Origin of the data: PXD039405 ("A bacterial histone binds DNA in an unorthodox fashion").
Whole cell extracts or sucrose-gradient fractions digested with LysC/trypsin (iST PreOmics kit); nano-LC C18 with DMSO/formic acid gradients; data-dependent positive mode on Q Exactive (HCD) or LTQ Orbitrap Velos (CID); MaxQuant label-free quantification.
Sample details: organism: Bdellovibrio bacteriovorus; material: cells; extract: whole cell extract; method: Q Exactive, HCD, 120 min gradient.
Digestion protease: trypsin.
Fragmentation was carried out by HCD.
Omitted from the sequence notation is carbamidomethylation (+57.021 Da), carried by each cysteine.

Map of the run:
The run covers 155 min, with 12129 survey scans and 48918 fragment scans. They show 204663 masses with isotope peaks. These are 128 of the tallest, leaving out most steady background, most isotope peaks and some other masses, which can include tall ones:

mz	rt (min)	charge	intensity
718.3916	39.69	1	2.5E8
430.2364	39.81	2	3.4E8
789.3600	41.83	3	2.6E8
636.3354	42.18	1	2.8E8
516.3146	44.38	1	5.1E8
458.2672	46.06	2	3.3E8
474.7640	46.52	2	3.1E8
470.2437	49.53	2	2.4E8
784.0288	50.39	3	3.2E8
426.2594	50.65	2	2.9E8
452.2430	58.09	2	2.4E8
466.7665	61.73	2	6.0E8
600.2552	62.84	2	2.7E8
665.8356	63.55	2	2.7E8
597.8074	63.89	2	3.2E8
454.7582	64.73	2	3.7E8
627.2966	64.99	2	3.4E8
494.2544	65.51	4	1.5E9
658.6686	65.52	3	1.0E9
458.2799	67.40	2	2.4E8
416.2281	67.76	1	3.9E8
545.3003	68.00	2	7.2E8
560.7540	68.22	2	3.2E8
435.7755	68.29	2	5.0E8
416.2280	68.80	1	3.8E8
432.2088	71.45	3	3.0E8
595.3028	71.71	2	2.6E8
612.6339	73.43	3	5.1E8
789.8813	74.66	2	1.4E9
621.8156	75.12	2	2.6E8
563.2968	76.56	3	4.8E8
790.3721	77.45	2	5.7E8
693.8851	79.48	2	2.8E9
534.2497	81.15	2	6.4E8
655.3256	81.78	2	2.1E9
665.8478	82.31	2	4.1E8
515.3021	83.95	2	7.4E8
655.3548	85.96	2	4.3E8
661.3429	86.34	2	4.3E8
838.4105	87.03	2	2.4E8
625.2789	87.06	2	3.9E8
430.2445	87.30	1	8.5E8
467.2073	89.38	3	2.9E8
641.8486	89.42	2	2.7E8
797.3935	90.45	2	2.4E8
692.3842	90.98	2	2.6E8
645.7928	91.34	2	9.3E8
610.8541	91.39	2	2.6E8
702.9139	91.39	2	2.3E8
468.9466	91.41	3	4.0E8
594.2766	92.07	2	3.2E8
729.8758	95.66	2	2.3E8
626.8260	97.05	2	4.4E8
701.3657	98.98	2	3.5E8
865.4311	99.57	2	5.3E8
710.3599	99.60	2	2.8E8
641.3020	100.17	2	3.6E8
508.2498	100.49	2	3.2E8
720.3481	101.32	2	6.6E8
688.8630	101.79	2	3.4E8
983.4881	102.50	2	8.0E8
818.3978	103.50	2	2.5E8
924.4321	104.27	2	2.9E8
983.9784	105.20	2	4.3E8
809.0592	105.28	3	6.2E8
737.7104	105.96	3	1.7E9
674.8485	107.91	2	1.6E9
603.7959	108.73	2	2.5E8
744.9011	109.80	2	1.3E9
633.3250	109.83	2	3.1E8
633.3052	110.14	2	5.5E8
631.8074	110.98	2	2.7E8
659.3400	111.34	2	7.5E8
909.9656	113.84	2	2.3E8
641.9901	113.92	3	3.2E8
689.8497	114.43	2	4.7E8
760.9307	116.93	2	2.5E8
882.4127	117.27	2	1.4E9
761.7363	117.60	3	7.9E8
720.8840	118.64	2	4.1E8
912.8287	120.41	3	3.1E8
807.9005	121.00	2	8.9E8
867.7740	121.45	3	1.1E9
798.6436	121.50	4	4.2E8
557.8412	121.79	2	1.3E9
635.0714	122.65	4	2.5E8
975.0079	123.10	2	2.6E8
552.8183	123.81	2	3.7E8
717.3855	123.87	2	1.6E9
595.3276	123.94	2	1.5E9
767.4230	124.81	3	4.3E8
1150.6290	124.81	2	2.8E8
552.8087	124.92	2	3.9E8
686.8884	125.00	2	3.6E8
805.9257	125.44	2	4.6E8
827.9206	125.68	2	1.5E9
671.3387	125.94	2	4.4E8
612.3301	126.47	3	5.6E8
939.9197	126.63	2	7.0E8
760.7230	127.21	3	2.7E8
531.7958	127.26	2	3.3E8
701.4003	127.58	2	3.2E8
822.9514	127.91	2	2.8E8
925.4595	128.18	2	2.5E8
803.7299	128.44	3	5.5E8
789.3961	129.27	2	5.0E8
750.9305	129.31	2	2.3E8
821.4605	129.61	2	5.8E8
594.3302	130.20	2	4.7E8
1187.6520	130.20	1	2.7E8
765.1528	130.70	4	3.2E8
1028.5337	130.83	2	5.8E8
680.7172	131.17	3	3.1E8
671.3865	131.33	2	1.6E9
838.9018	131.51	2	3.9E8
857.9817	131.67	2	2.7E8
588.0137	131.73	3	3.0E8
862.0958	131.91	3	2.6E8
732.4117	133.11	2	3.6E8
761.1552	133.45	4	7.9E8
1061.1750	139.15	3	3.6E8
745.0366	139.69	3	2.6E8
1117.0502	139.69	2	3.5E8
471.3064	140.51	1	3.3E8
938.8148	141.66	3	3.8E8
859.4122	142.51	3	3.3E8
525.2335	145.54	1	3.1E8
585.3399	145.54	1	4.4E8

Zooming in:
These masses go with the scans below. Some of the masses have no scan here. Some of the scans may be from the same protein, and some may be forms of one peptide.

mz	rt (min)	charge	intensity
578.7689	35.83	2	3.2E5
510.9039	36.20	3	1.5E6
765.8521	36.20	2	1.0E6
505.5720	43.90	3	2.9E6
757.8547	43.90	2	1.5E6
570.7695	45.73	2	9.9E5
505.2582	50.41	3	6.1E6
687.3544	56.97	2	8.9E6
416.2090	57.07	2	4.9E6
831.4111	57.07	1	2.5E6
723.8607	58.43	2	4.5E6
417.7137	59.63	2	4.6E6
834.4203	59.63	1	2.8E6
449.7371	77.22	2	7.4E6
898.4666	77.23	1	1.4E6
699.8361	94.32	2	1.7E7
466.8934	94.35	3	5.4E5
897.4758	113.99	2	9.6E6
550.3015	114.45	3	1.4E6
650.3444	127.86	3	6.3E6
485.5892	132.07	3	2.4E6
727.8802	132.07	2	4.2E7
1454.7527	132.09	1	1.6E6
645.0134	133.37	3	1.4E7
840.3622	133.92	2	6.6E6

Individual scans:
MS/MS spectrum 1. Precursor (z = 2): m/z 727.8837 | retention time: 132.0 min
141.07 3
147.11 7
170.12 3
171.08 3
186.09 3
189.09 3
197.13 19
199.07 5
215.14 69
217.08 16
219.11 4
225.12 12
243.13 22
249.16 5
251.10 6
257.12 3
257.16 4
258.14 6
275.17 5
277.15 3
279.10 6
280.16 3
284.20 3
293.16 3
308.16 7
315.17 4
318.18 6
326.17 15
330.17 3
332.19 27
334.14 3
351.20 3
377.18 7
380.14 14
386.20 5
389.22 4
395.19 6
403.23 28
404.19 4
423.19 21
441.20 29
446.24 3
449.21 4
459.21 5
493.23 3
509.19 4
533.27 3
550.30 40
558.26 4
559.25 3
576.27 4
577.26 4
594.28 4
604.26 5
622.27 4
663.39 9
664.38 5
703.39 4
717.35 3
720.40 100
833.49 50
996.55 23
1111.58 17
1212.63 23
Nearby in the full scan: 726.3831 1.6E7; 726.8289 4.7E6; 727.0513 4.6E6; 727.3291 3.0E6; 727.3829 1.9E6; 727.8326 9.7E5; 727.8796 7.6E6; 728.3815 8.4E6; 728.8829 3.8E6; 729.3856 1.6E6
Possible peptides:
#1 ELTDYLGIFAGQK | 0.99
Protein: YdiY protein (ydiY, Q6MRC5)
Annotation:
720.40  y7
215.14  a2
833.49  y8
550.30  y5
441.20  b4-H2O
403.23  y4
332.19  y3
1212.63  y11
996.55  y9
243.13  b2
1111.58  y10
217.08  int(TD)
326.17  b3-H2O
380.14  int(TDY)
225.12  b2-H2O
147.11  y1
251.10  int(DY-CO)
258.14  y2-NH3
279.10  int(DY)
318.18  int(GIF)
604.26  b5-H2O
249.16  int(YL-CO)
275.17  y2
199.07  int(TD-H2O)
459.21  b4
386.20  y4-NH3
315.17  y3-NH3
257.16  y2-H2O
622.27  b5
219.11  int(FA)
389.22  int(GIFA)
404.19  int(FAGQ)
449.21  int(DYLG)
594.28  a5
533.27  y5-NH3
493.23  int(LTDY)
277.15  int(YL)
186.09  int(GQ)
330.17  int(LTD)
189.09  int(TD-CO)
257.12  int(AGQ)
284.20  int(LGI)

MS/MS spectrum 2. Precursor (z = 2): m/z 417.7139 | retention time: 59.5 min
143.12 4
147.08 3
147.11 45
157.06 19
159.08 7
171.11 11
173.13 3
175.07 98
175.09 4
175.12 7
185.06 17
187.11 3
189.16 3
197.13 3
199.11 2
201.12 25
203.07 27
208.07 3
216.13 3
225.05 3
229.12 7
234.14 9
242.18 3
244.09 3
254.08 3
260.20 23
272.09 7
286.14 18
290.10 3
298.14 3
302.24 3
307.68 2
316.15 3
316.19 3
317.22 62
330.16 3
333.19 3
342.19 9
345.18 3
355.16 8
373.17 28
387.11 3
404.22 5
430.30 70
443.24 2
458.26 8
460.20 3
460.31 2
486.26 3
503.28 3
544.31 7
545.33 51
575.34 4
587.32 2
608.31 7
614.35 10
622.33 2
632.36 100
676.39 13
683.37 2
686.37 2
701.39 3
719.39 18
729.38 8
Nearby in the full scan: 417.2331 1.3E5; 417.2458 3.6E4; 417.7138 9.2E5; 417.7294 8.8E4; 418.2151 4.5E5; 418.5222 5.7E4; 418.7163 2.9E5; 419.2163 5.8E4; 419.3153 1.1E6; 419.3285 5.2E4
Possible peptides:
#1 DSSDLGLK | 0.99
Protein: YdiY protein (ydiY, Q6MRC5)
Annotation:
632.36  y6
175.07  a2
430.30  y4
317.22  y3
545.33  y5
147.11  y1
373.17  int(SDLG)
203.07  b2
201.12  int(DL-CO)
260.20  y2
719.39  y7
286.14  int(DLG)
185.06  b2-H2O
171.11  int(LG)
614.35  y6-H2O
229.12  int(DL)
272.09  b3-H2O
143.12  int(LG-CO)
290.10  b3
387.11  b4-H2O
701.39  y7-H2O
242.18  y2-H2O
298.14  int(SDL-H2O)
316.15  int(SDL)
307.68  y6-H2O++

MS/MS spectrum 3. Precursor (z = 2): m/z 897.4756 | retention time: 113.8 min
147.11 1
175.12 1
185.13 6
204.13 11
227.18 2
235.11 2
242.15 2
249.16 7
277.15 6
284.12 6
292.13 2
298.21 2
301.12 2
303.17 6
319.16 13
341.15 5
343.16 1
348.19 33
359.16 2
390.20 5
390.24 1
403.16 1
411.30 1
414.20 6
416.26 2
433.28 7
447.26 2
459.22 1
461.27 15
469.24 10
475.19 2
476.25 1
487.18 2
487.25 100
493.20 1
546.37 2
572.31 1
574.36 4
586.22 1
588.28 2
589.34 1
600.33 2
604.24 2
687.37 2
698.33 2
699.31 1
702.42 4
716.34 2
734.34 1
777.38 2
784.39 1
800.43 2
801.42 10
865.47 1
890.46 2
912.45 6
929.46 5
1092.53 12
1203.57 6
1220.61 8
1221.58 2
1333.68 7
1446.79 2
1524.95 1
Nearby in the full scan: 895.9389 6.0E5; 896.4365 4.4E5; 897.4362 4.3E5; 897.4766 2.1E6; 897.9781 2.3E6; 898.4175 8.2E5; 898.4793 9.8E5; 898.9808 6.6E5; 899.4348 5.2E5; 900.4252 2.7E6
Possible peptides:
#1 LAYLLQYQNSIPADGK | 0.99
Protein: YdiY protein (ydiY, Q6MRC5)
Annotation:
487.25  y5
348.19  b3
461.27  b4
319.16  y3
1092.53  y10
204.13  y2
801.42  y8
469.24  y5-H2O
1220.61  y11
433.28  a4
249.16  int(YL-CO)
1333.68  y12
185.13  b2
284.12  int(PAD)
1203.57  y11-NH3
277.15  int(YL)
912.45  y9-NH3
390.20  y4
929.46  y9
341.15  int(PADG)
702.42  b6
574.36  b5
600.33  y6
235.11  int(AY)
687.37  y7
292.13  int(QY)
242.15  int(LQ)
227.18  int(LL)
546.37  a5
493.20  int(YQNS)
865.47  b7
147.11  y1
784.39  y8-NH3

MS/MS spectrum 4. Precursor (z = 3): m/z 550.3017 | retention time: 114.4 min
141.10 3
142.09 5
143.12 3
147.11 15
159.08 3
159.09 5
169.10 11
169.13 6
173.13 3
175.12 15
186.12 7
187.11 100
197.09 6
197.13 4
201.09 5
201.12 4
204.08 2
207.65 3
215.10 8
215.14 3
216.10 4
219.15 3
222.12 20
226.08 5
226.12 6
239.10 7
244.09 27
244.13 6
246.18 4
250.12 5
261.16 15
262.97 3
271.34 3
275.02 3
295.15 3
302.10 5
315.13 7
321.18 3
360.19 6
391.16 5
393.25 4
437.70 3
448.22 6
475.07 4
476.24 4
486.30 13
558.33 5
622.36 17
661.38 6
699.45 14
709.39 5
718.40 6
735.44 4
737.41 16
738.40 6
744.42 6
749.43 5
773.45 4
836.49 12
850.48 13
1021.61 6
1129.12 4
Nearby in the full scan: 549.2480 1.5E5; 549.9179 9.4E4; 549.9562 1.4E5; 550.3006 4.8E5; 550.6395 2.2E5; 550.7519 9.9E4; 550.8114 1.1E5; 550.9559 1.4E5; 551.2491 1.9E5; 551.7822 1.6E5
Possible peptides: unidentified

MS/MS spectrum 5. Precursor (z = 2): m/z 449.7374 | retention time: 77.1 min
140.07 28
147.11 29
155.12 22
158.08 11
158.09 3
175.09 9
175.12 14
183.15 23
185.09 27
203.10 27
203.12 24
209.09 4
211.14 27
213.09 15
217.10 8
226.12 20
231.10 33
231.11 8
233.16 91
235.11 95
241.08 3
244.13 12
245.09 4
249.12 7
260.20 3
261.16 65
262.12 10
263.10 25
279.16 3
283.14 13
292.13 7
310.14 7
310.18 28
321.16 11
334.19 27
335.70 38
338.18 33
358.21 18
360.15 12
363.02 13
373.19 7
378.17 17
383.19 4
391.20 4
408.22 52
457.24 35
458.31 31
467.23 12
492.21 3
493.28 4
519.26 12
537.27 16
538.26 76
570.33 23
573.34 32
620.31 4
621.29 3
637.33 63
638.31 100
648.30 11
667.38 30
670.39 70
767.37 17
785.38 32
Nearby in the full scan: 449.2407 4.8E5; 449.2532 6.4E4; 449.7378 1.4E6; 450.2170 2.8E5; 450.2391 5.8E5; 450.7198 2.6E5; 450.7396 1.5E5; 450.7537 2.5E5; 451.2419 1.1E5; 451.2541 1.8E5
Possible peptides:
#1 LFTEFNK | 0.99
Protein: YdiY protein (ydiY, Q6MRC5)
Annotation:
638.31  b5
233.16  a2
261.16  b2
408.22  y3
785.38  y6
147.11  y1
767.37  y6-H2O
378.17  int(FTE)
537.27  y4
244.13  y2-NH3
360.15  int(FTE-H2O)
519.26  y4-H2O
620.31  b5-H2O
391.20  y3-NH3
492.21  int(TEFN)

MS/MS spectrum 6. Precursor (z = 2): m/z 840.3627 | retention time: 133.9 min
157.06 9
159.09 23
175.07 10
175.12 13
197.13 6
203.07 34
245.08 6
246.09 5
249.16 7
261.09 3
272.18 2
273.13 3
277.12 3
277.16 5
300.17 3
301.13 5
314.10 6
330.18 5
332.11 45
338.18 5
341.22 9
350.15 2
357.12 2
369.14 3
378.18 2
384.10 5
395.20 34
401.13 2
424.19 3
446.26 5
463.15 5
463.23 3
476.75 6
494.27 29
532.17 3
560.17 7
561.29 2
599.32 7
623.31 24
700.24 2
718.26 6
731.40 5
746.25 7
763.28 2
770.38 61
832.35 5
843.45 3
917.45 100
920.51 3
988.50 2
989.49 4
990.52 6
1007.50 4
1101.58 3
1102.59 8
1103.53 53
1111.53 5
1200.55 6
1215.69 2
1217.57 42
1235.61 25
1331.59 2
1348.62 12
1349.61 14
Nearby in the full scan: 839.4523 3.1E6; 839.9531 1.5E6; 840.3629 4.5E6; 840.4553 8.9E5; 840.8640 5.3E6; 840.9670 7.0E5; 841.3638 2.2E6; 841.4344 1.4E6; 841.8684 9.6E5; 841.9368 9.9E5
Possible peptides:
#1 SDEMNWFFEVGYR | 0.99
Protein: YdiY protein (ydiY, Q6MRC5)
Annotation:
917.45  y7
770.38  y6
1103.53  y8
332.11  b3
1217.57  y9
203.07  b2
395.20  y3
494.27  y4
623.31  y5
159.09  Imm-W
175.12  y1
1348.62  y10
175.07  a2
560.17  b5-NH3
746.25  b6-NH3
1200.55  y9-NH3
245.08  int(DE)
314.10  b3-H2O
338.18  y2
301.13  int(NW)
246.09  int(MN)
463.15  b4
277.12  int(FE)
261.09  int(EM)
273.13  int(NW-CO)
424.19  int(FFE)
763.28  b6
378.18  y3-NH3
1331.59  y10-NH3

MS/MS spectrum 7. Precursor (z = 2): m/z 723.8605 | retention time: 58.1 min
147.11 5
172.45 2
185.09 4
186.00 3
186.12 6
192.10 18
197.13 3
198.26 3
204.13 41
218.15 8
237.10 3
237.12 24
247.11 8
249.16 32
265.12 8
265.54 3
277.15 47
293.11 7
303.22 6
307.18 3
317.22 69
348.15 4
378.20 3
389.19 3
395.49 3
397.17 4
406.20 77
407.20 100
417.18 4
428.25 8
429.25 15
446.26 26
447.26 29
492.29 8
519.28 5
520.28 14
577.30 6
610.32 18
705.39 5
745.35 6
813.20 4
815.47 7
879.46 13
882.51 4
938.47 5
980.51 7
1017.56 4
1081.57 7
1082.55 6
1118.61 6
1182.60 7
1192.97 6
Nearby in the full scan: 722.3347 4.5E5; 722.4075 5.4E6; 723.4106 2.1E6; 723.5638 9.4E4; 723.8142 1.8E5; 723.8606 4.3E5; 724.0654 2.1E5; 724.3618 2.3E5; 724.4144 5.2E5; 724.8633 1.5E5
Possible peptides:
#1 YTTTTSTM(ox)NLVAK | 0.99
Protein: YdiY protein (ydiY, Q6MRC5)
Annotation:
317.22  y3
237.12  a2
879.46  y8
218.15  y2
265.12  b2
247.11  b2-H2O
1182.60  y11
980.51  y9
147.11  y1
348.15  b3-H2O
1017.56  y10-CH4SO

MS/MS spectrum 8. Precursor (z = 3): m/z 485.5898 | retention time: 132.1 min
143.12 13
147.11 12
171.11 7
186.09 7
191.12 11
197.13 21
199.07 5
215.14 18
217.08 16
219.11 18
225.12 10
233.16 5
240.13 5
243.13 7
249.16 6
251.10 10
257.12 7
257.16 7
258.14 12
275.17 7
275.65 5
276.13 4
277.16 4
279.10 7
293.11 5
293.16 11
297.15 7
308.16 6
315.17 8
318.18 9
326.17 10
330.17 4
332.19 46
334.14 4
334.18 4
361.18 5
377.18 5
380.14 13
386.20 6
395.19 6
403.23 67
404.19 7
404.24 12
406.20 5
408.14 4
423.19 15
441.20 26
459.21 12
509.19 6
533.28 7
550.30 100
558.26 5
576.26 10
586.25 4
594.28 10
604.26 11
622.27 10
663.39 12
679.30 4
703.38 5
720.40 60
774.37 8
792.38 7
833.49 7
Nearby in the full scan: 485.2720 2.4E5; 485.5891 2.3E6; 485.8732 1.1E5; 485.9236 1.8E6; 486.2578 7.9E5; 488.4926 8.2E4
Same neutral mass as scan 1, at another charge and at about the same time. The peaks in common include scan 1's b5, y1, y2, y3, y4, y5, y7 and y8.
Possible peptides:
#1 ELTDYLGIFAGQK | 0.99
Protein: YdiY protein (ydiY, Q6MRC5)
Annotation:
550.30  y5
403.23  y4
720.40  y7
332.19  y3
441.20  b4-H2O
219.11  int(FA)
215.14  a2
217.08  int(TD)
380.14  int(TDY)
143.12  int(LG-CO)
258.14  y2-NH3
147.11  y1
459.21  b4
663.39  y6
191.12  int(FA-CO)
604.26  b5-H2O
326.17  b3-H2O
594.28  a5
225.12  b2-H2O
251.10  int(DY-CO)
622.27  b5
318.18  int(GIF)
315.17  y3-NH3
774.37  b7-H2O
257.16  y2-H2O
257.12  int(AGQ)
533.28  y5-NH3
186.09  int(GQ)
279.10  int(DY)
275.17  y2
833.49  y8
792.38  b7
243.13  b2
171.11  int(LG)
249.16  int(YL-CO)
386.20  y4-NH3
275.65  y5++
703.38  y7-NH3
199.07  int(TD-H2O)
277.16  int(YL)
276.13  int(FAG)
330.17  int(LTD)

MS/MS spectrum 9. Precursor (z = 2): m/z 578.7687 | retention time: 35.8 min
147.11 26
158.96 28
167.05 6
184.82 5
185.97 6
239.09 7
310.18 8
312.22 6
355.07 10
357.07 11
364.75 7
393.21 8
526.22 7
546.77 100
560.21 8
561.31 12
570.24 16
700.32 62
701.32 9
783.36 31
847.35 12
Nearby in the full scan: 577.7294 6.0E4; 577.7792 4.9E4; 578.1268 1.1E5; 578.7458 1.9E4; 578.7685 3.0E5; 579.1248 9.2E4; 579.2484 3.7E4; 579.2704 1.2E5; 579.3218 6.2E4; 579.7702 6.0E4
Possible peptides:
#1 LDRAEDM(ox)YK | 0.90
Protein: Adventurous gliding motility protein T (aglT, Q6MPL6)
Annotation:
546.77  prec-CH4SO++
700.32  b6
147.11  y1
570.24  prec-NH3++
847.35  b7
310.18  y2
393.21  y3-CH4SO

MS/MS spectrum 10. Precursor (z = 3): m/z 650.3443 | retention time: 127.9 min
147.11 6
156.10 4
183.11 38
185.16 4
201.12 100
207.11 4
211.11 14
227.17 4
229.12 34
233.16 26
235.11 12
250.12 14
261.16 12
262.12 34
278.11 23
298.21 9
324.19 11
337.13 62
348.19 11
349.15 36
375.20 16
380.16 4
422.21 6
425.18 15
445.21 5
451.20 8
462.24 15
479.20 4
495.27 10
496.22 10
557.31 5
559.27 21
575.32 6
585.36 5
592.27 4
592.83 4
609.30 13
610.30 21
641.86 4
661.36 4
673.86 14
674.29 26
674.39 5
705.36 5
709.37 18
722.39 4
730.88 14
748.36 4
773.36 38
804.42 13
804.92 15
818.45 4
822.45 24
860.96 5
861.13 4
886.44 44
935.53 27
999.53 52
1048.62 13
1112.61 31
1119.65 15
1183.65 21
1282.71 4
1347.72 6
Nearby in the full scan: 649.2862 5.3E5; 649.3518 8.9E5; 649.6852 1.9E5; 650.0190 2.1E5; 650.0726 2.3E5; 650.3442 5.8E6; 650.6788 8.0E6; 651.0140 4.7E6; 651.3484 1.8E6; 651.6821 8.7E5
Possible peptides:
#1 EVLFNYAILLVDHM(ox)QK | 0.99
Protein: Adventurous gliding motility protein T (aglT, Q6MPL6)
Annotation:
201.12  a2
999.53  y8
886.44  y7
773.36  y6
349.15  int(NYA)
262.12  int(FN)
229.12  b2
1112.61  y9
935.53  y8-CH4SO
233.16  int(LF-CO)
674.29  y5
822.45  y7-CH4SO
278.11  int(NY)
1183.65  y10
610.30  y5-CH4SO
559.27  y4
709.37  y6-CH4SO
375.20  int(LFN)
804.92  y13++ isotope
462.24  int(NYAI)
425.18  int(FNY)
1119.65  y10-CH4SO
211.11  b2-H2O
250.12  int(NY-CO)
730.88  y12++
673.86  y11++
804.42  y13++
1048.62  y9-CH4SO
235.11  int(YA)
261.16  int(LF)
324.19  b3-H2O
348.19  int(YAI)
495.27  y4-CH4SO
496.22  int(FNYA)
298.21  int(AIL)
422.21  y3
147.11  y1
860.96  y14++
1282.71  y11-CH4SO
227.17  int(IL)
641.86  y11-CH4SO++
207.11  int(YA-CO)
748.36  b6-H2O

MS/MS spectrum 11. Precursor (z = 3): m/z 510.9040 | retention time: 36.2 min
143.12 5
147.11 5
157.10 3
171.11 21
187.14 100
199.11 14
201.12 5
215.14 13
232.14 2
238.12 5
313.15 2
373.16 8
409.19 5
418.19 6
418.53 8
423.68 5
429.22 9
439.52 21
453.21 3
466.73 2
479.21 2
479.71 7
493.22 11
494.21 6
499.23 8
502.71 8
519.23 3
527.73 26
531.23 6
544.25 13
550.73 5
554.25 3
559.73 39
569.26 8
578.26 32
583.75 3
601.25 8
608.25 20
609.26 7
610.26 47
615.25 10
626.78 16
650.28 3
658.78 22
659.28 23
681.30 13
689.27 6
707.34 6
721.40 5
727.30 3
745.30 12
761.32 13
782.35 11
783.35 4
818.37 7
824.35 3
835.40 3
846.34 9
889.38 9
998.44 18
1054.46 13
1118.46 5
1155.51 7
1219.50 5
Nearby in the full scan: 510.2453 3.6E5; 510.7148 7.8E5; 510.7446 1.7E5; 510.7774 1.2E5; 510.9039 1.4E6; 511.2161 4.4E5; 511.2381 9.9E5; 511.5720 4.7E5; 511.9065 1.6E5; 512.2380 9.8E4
Possible peptides:
#1 TLPTGGGTTHDNM(ox)GR | 0.99
Protein: YdiY protein (ydiY, Q6MRC5)
Annotation:
187.14  a2
610.26  y12++
559.73  y11++
578.26  y12-CH4SO++
527.73  y11-CH4SO++
659.28  y13++ isotope
658.78  y13++
171.11  int(PT-CO)
439.52  y13+++
608.25  y5
626.78  y13-CH4SO++
199.11  int(PT)
681.30  y6-CH4SO
1054.46  y11-CH4SO
215.14  b2
544.25  y5-CH4SO
745.30  y6
493.22  y4
782.35  y7-CH4SO
429.22  y4-CH4SO
846.34  y7
373.16  y6++
601.25  y12-H2O++
499.23  y10-CH4SO++
502.71  y9++
1155.51  y12-CH4SO
531.23  y10++
550.73  y11-H2O++
1219.50  y12
1118.46  y11
423.68  y7++
650.28  b13++
727.30  y6-H2O
313.15  int(PTGG)
232.14  y2

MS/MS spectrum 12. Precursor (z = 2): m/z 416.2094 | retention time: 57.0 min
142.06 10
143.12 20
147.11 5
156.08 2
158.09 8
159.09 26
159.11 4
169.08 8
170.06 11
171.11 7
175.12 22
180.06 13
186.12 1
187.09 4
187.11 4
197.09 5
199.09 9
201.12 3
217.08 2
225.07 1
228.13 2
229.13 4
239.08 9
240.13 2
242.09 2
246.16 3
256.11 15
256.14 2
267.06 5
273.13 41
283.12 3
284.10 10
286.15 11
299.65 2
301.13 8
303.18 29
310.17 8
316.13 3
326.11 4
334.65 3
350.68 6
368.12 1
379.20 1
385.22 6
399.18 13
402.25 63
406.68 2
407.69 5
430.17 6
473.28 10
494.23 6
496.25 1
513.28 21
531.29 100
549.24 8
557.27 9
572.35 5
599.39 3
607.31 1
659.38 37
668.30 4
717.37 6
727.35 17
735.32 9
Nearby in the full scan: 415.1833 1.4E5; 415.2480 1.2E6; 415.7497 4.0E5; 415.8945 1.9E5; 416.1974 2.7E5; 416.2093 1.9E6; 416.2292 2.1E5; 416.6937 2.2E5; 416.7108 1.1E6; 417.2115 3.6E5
Possible peptides:
#1 NWEVGAR | 0.99
Protein: YdiY protein (ydiY, Q6MRC5)
Annotation:
531.29  y5
402.25  y4
273.13  a2
303.18  y3
159.09  Imm-W
175.12  y1
513.28  y5-H2O
286.15  y3-NH3
284.10  b2-NH3
158.09  y1-NH3
301.13  b2
385.22  y4-NH3
717.37  y6
430.17  b3
350.68  y6-NH3++
407.69  prec-NH3++
229.13  y2-NH3
316.13  int(WE)
246.16  y2
283.12  b2-H2O
228.13  int(VGA)

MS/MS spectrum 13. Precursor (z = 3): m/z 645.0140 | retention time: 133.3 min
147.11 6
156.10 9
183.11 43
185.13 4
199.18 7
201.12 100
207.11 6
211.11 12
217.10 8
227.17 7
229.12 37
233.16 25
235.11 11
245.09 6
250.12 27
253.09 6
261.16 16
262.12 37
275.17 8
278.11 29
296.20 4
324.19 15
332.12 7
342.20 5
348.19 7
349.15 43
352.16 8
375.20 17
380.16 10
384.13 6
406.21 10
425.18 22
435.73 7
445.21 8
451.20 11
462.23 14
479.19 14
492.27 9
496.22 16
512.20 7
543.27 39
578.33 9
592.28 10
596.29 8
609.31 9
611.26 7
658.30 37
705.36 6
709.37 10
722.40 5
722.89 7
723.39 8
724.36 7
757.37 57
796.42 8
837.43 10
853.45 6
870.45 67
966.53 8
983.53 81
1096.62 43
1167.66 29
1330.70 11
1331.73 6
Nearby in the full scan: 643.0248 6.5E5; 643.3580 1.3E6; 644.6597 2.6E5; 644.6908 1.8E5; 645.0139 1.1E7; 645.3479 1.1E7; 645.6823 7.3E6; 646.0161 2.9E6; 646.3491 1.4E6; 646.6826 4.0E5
Relative to scan 10, the neutral mass is about 15.99 Da lighter. The peaks in common include scan 10's b2 and y1. Shifted by that mass: that scan's y3 to 406.21, y4 to 543.27, y5 to 658.30, y6 to 757.37, y7 to 870.45.
Possible peptides:
#1 EVLFNYAILLVDHMQK | 0.99
Protein: Adventurous gliding motility protein T (aglT, Q6MPL6)
Annotation:
201.12  a2
983.53  y8
870.45  y7
757.37  y6
1096.62  y9
349.15  int(NYA)
543.27  y4
229.12  b2
262.12  int(FN)
658.30  y5
1167.66  y10
278.11  int(NY)
250.12  int(NY-CO)
233.16  int(LF-CO)
425.18  int(FNY)
375.20  int(LFN)
496.22  int(FNYA)
261.16  int(LF)
324.19  b3-H2O
462.23  int(NYAI)
211.11  b2-H2O
235.11  int(YA)
406.21  y3
492.27  y8++
723.39  y12++ isotope
796.42  y13++
275.17  y2
352.16  int(VDH)
722.89  y12++
348.19  int(YAI)
435.73  y7++
512.20  int(DHMQ)
199.18  int(IL-CO)
227.17  int(IL)
384.13  int(DHM)
207.11  int(YA-CO)
253.09  int(DH)
147.11  y1
342.20  b3
185.13  int(AI)

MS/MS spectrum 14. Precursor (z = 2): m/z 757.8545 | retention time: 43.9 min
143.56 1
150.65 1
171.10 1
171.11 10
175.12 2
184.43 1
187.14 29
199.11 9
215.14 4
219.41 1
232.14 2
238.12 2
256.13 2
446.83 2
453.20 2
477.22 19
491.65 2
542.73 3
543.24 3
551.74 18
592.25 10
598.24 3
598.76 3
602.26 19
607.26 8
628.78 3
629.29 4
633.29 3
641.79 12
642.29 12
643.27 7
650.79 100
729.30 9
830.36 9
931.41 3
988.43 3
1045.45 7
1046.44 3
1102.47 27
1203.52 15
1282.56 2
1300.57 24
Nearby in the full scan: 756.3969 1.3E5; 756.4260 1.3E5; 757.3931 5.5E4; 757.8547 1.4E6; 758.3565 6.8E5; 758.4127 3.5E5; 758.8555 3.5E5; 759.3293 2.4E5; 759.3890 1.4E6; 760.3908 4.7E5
Against scan 11, this peptide measures about 16.00 Da lighter. Shared peaks include scan 11's b2 and y2. Moved by the same mass, divided by the ion's charge: scan 11's b13++ to 642.29, y4 to 477.22, y5 to 592.25, y6 to 729.30, y11 to 1102.47.
Possible peptides:
#1 TLPTGGGTTHDNMGR | 0.99
Protein: YdiY protein (ydiY, Q6MRC5)
Annotation:
650.79  y13++
187.14  a2
1102.47  y11
1300.57  y13
477.22  y4
602.26  y12++
551.74  y11++
1203.52  y12
642.29  b13++
641.79  y13-H2O++
171.11  int(PT-CO)
592.25  y5
729.30  y6
830.36  y7
199.11  int(PT)
1045.45  y10
215.14  b2
988.43  y9
931.41  y8
543.24  y11-H2O++ isotope
542.73  y11-H2O++
232.14  y2
1282.56  y13-H2O
175.12  y1
238.12  int(PTG-H2O)
256.13  int(PTG)

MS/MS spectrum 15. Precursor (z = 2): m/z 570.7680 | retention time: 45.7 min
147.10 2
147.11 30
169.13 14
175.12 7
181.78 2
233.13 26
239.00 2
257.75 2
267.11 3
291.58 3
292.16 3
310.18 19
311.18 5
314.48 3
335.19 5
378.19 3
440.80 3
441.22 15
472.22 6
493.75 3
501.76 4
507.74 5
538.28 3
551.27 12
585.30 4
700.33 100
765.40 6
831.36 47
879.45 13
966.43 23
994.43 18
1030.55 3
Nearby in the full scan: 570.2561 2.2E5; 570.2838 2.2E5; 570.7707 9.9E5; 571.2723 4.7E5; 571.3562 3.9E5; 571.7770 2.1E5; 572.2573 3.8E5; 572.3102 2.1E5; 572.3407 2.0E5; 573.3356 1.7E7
Compared with scan 9, this peptide measures about 16.00 Da lighter. The peaks in common include scan 9's b6, y1 and y2. Moved by the same mass: scan 9's b7 to 831.36.
Possible peptides:
#1 LDRAEDMYK | 0.85
Protein: Adventurous gliding motility protein T (aglT, Q6MPL6)
Annotation:
700.33  b6
831.36  b7
147.11  y1
310.18  y2
994.43  b8
441.22  y3
472.22  int(DRAE)
585.30  b5
292.16  y2-H2O

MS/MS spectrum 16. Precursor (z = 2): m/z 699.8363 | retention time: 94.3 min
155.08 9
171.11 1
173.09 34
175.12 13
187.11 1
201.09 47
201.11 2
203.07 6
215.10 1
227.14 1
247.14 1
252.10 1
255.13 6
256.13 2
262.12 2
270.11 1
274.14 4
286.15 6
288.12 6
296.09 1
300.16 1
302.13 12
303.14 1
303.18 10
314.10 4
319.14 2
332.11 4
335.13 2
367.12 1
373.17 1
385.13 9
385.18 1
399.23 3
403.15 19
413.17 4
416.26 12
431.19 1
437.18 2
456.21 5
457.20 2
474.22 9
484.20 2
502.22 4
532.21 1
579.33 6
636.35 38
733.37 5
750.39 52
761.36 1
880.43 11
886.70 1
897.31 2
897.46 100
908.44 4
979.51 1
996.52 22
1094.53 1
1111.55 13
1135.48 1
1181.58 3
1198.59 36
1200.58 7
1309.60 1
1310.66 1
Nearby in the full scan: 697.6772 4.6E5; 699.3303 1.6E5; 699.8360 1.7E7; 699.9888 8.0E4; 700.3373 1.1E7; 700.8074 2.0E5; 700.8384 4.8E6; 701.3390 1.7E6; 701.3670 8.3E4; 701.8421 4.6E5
Possible peptides:
#1 AESDVFNGYIQR | 0.99
Protein: YdiY protein (ydiY, Q6MRC5)
Annotation:
897.46  y7
750.39  y6
201.09  b2
636.35  y5
1198.59  y10
173.09  a2
996.52  y8
403.15  b4
1111.55  y9
175.12  y1
416.26  y3
302.13  int(SDV)
880.43  y7-NH3
303.18  y2
474.22  a5
385.13  b4-H2O
579.33  y4
203.07  int(SD)
288.12  b3
286.15  y2-NH3
733.37  y6-NH3
502.22  b5
314.10  int(ESD-H2O)
332.11  int(ESD)
399.23  y3-NH3
484.20  b5-H2O
335.13  int(NGY)
319.14  int(FNG)
262.12  int(FN)
1094.53  y9-NH3
187.11  int(DV-CO)
215.10  int(DV)
270.11  b3-H2O
247.14  int(VF)

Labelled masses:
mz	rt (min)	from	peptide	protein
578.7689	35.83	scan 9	LDRAEDM(ox)YK	aglT
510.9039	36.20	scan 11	TLPTGGGTTHDNM(ox)GR	ydiY
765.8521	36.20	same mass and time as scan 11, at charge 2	TLPTGGGTTHDNM(ox)GR	ydiY
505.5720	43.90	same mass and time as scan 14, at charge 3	TLPTGGGTTHDNMGR	ydiY
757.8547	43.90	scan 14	TLPTGGGTTHDNMGR	ydiY
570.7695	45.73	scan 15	LDRAEDMYK	aglT
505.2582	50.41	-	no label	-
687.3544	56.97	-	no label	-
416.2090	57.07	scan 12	NWEVGAR	ydiY
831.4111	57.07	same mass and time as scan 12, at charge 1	NWEVGAR	ydiY
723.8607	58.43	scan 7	YTTTTSTM(ox)NLVAK	ydiY
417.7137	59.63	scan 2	DSSDLGLK	ydiY
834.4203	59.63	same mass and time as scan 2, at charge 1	DSSDLGLK	ydiY
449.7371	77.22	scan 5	LFTEFNK	ydiY
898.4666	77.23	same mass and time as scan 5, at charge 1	LFTEFNK	ydiY
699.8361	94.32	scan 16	AESDVFNGYIQR	ydiY
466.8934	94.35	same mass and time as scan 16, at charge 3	AESDVFNGYIQR	ydiY
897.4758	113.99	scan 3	LAYLLQYQNSIPADGK	ydiY
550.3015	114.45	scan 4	no label	-
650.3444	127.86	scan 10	EVLFNYAILLVDHM(ox)QK	aglT
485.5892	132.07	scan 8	ELTDYLGIFAGQK	ydiY
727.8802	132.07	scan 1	ELTDYLGIFAGQK	ydiY
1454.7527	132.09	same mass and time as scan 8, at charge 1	ELTDYLGIFAGQK	ydiY
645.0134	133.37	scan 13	EVLFNYAILLVDHMQK	aglT
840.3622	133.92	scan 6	SDEMNWFFEVGYR	ydiY

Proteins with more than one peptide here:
- Scans 1, 2, 3, 5, 6, 7, 8, 11, 12, 14 and 16: 9 peptides of YdiY protein (ydiY, Q6MRC5). These scans cover residues 80-86, 90-122, 128-140, 144-165 and 209-237 of its 238 residues.
- Scans 9, 10, 13 and 15: 2 peptides of Adventurous gliding motility protein T (aglT, Q6MPL6). These scans cover residues 211-219 and 230-245 of its 281 residues.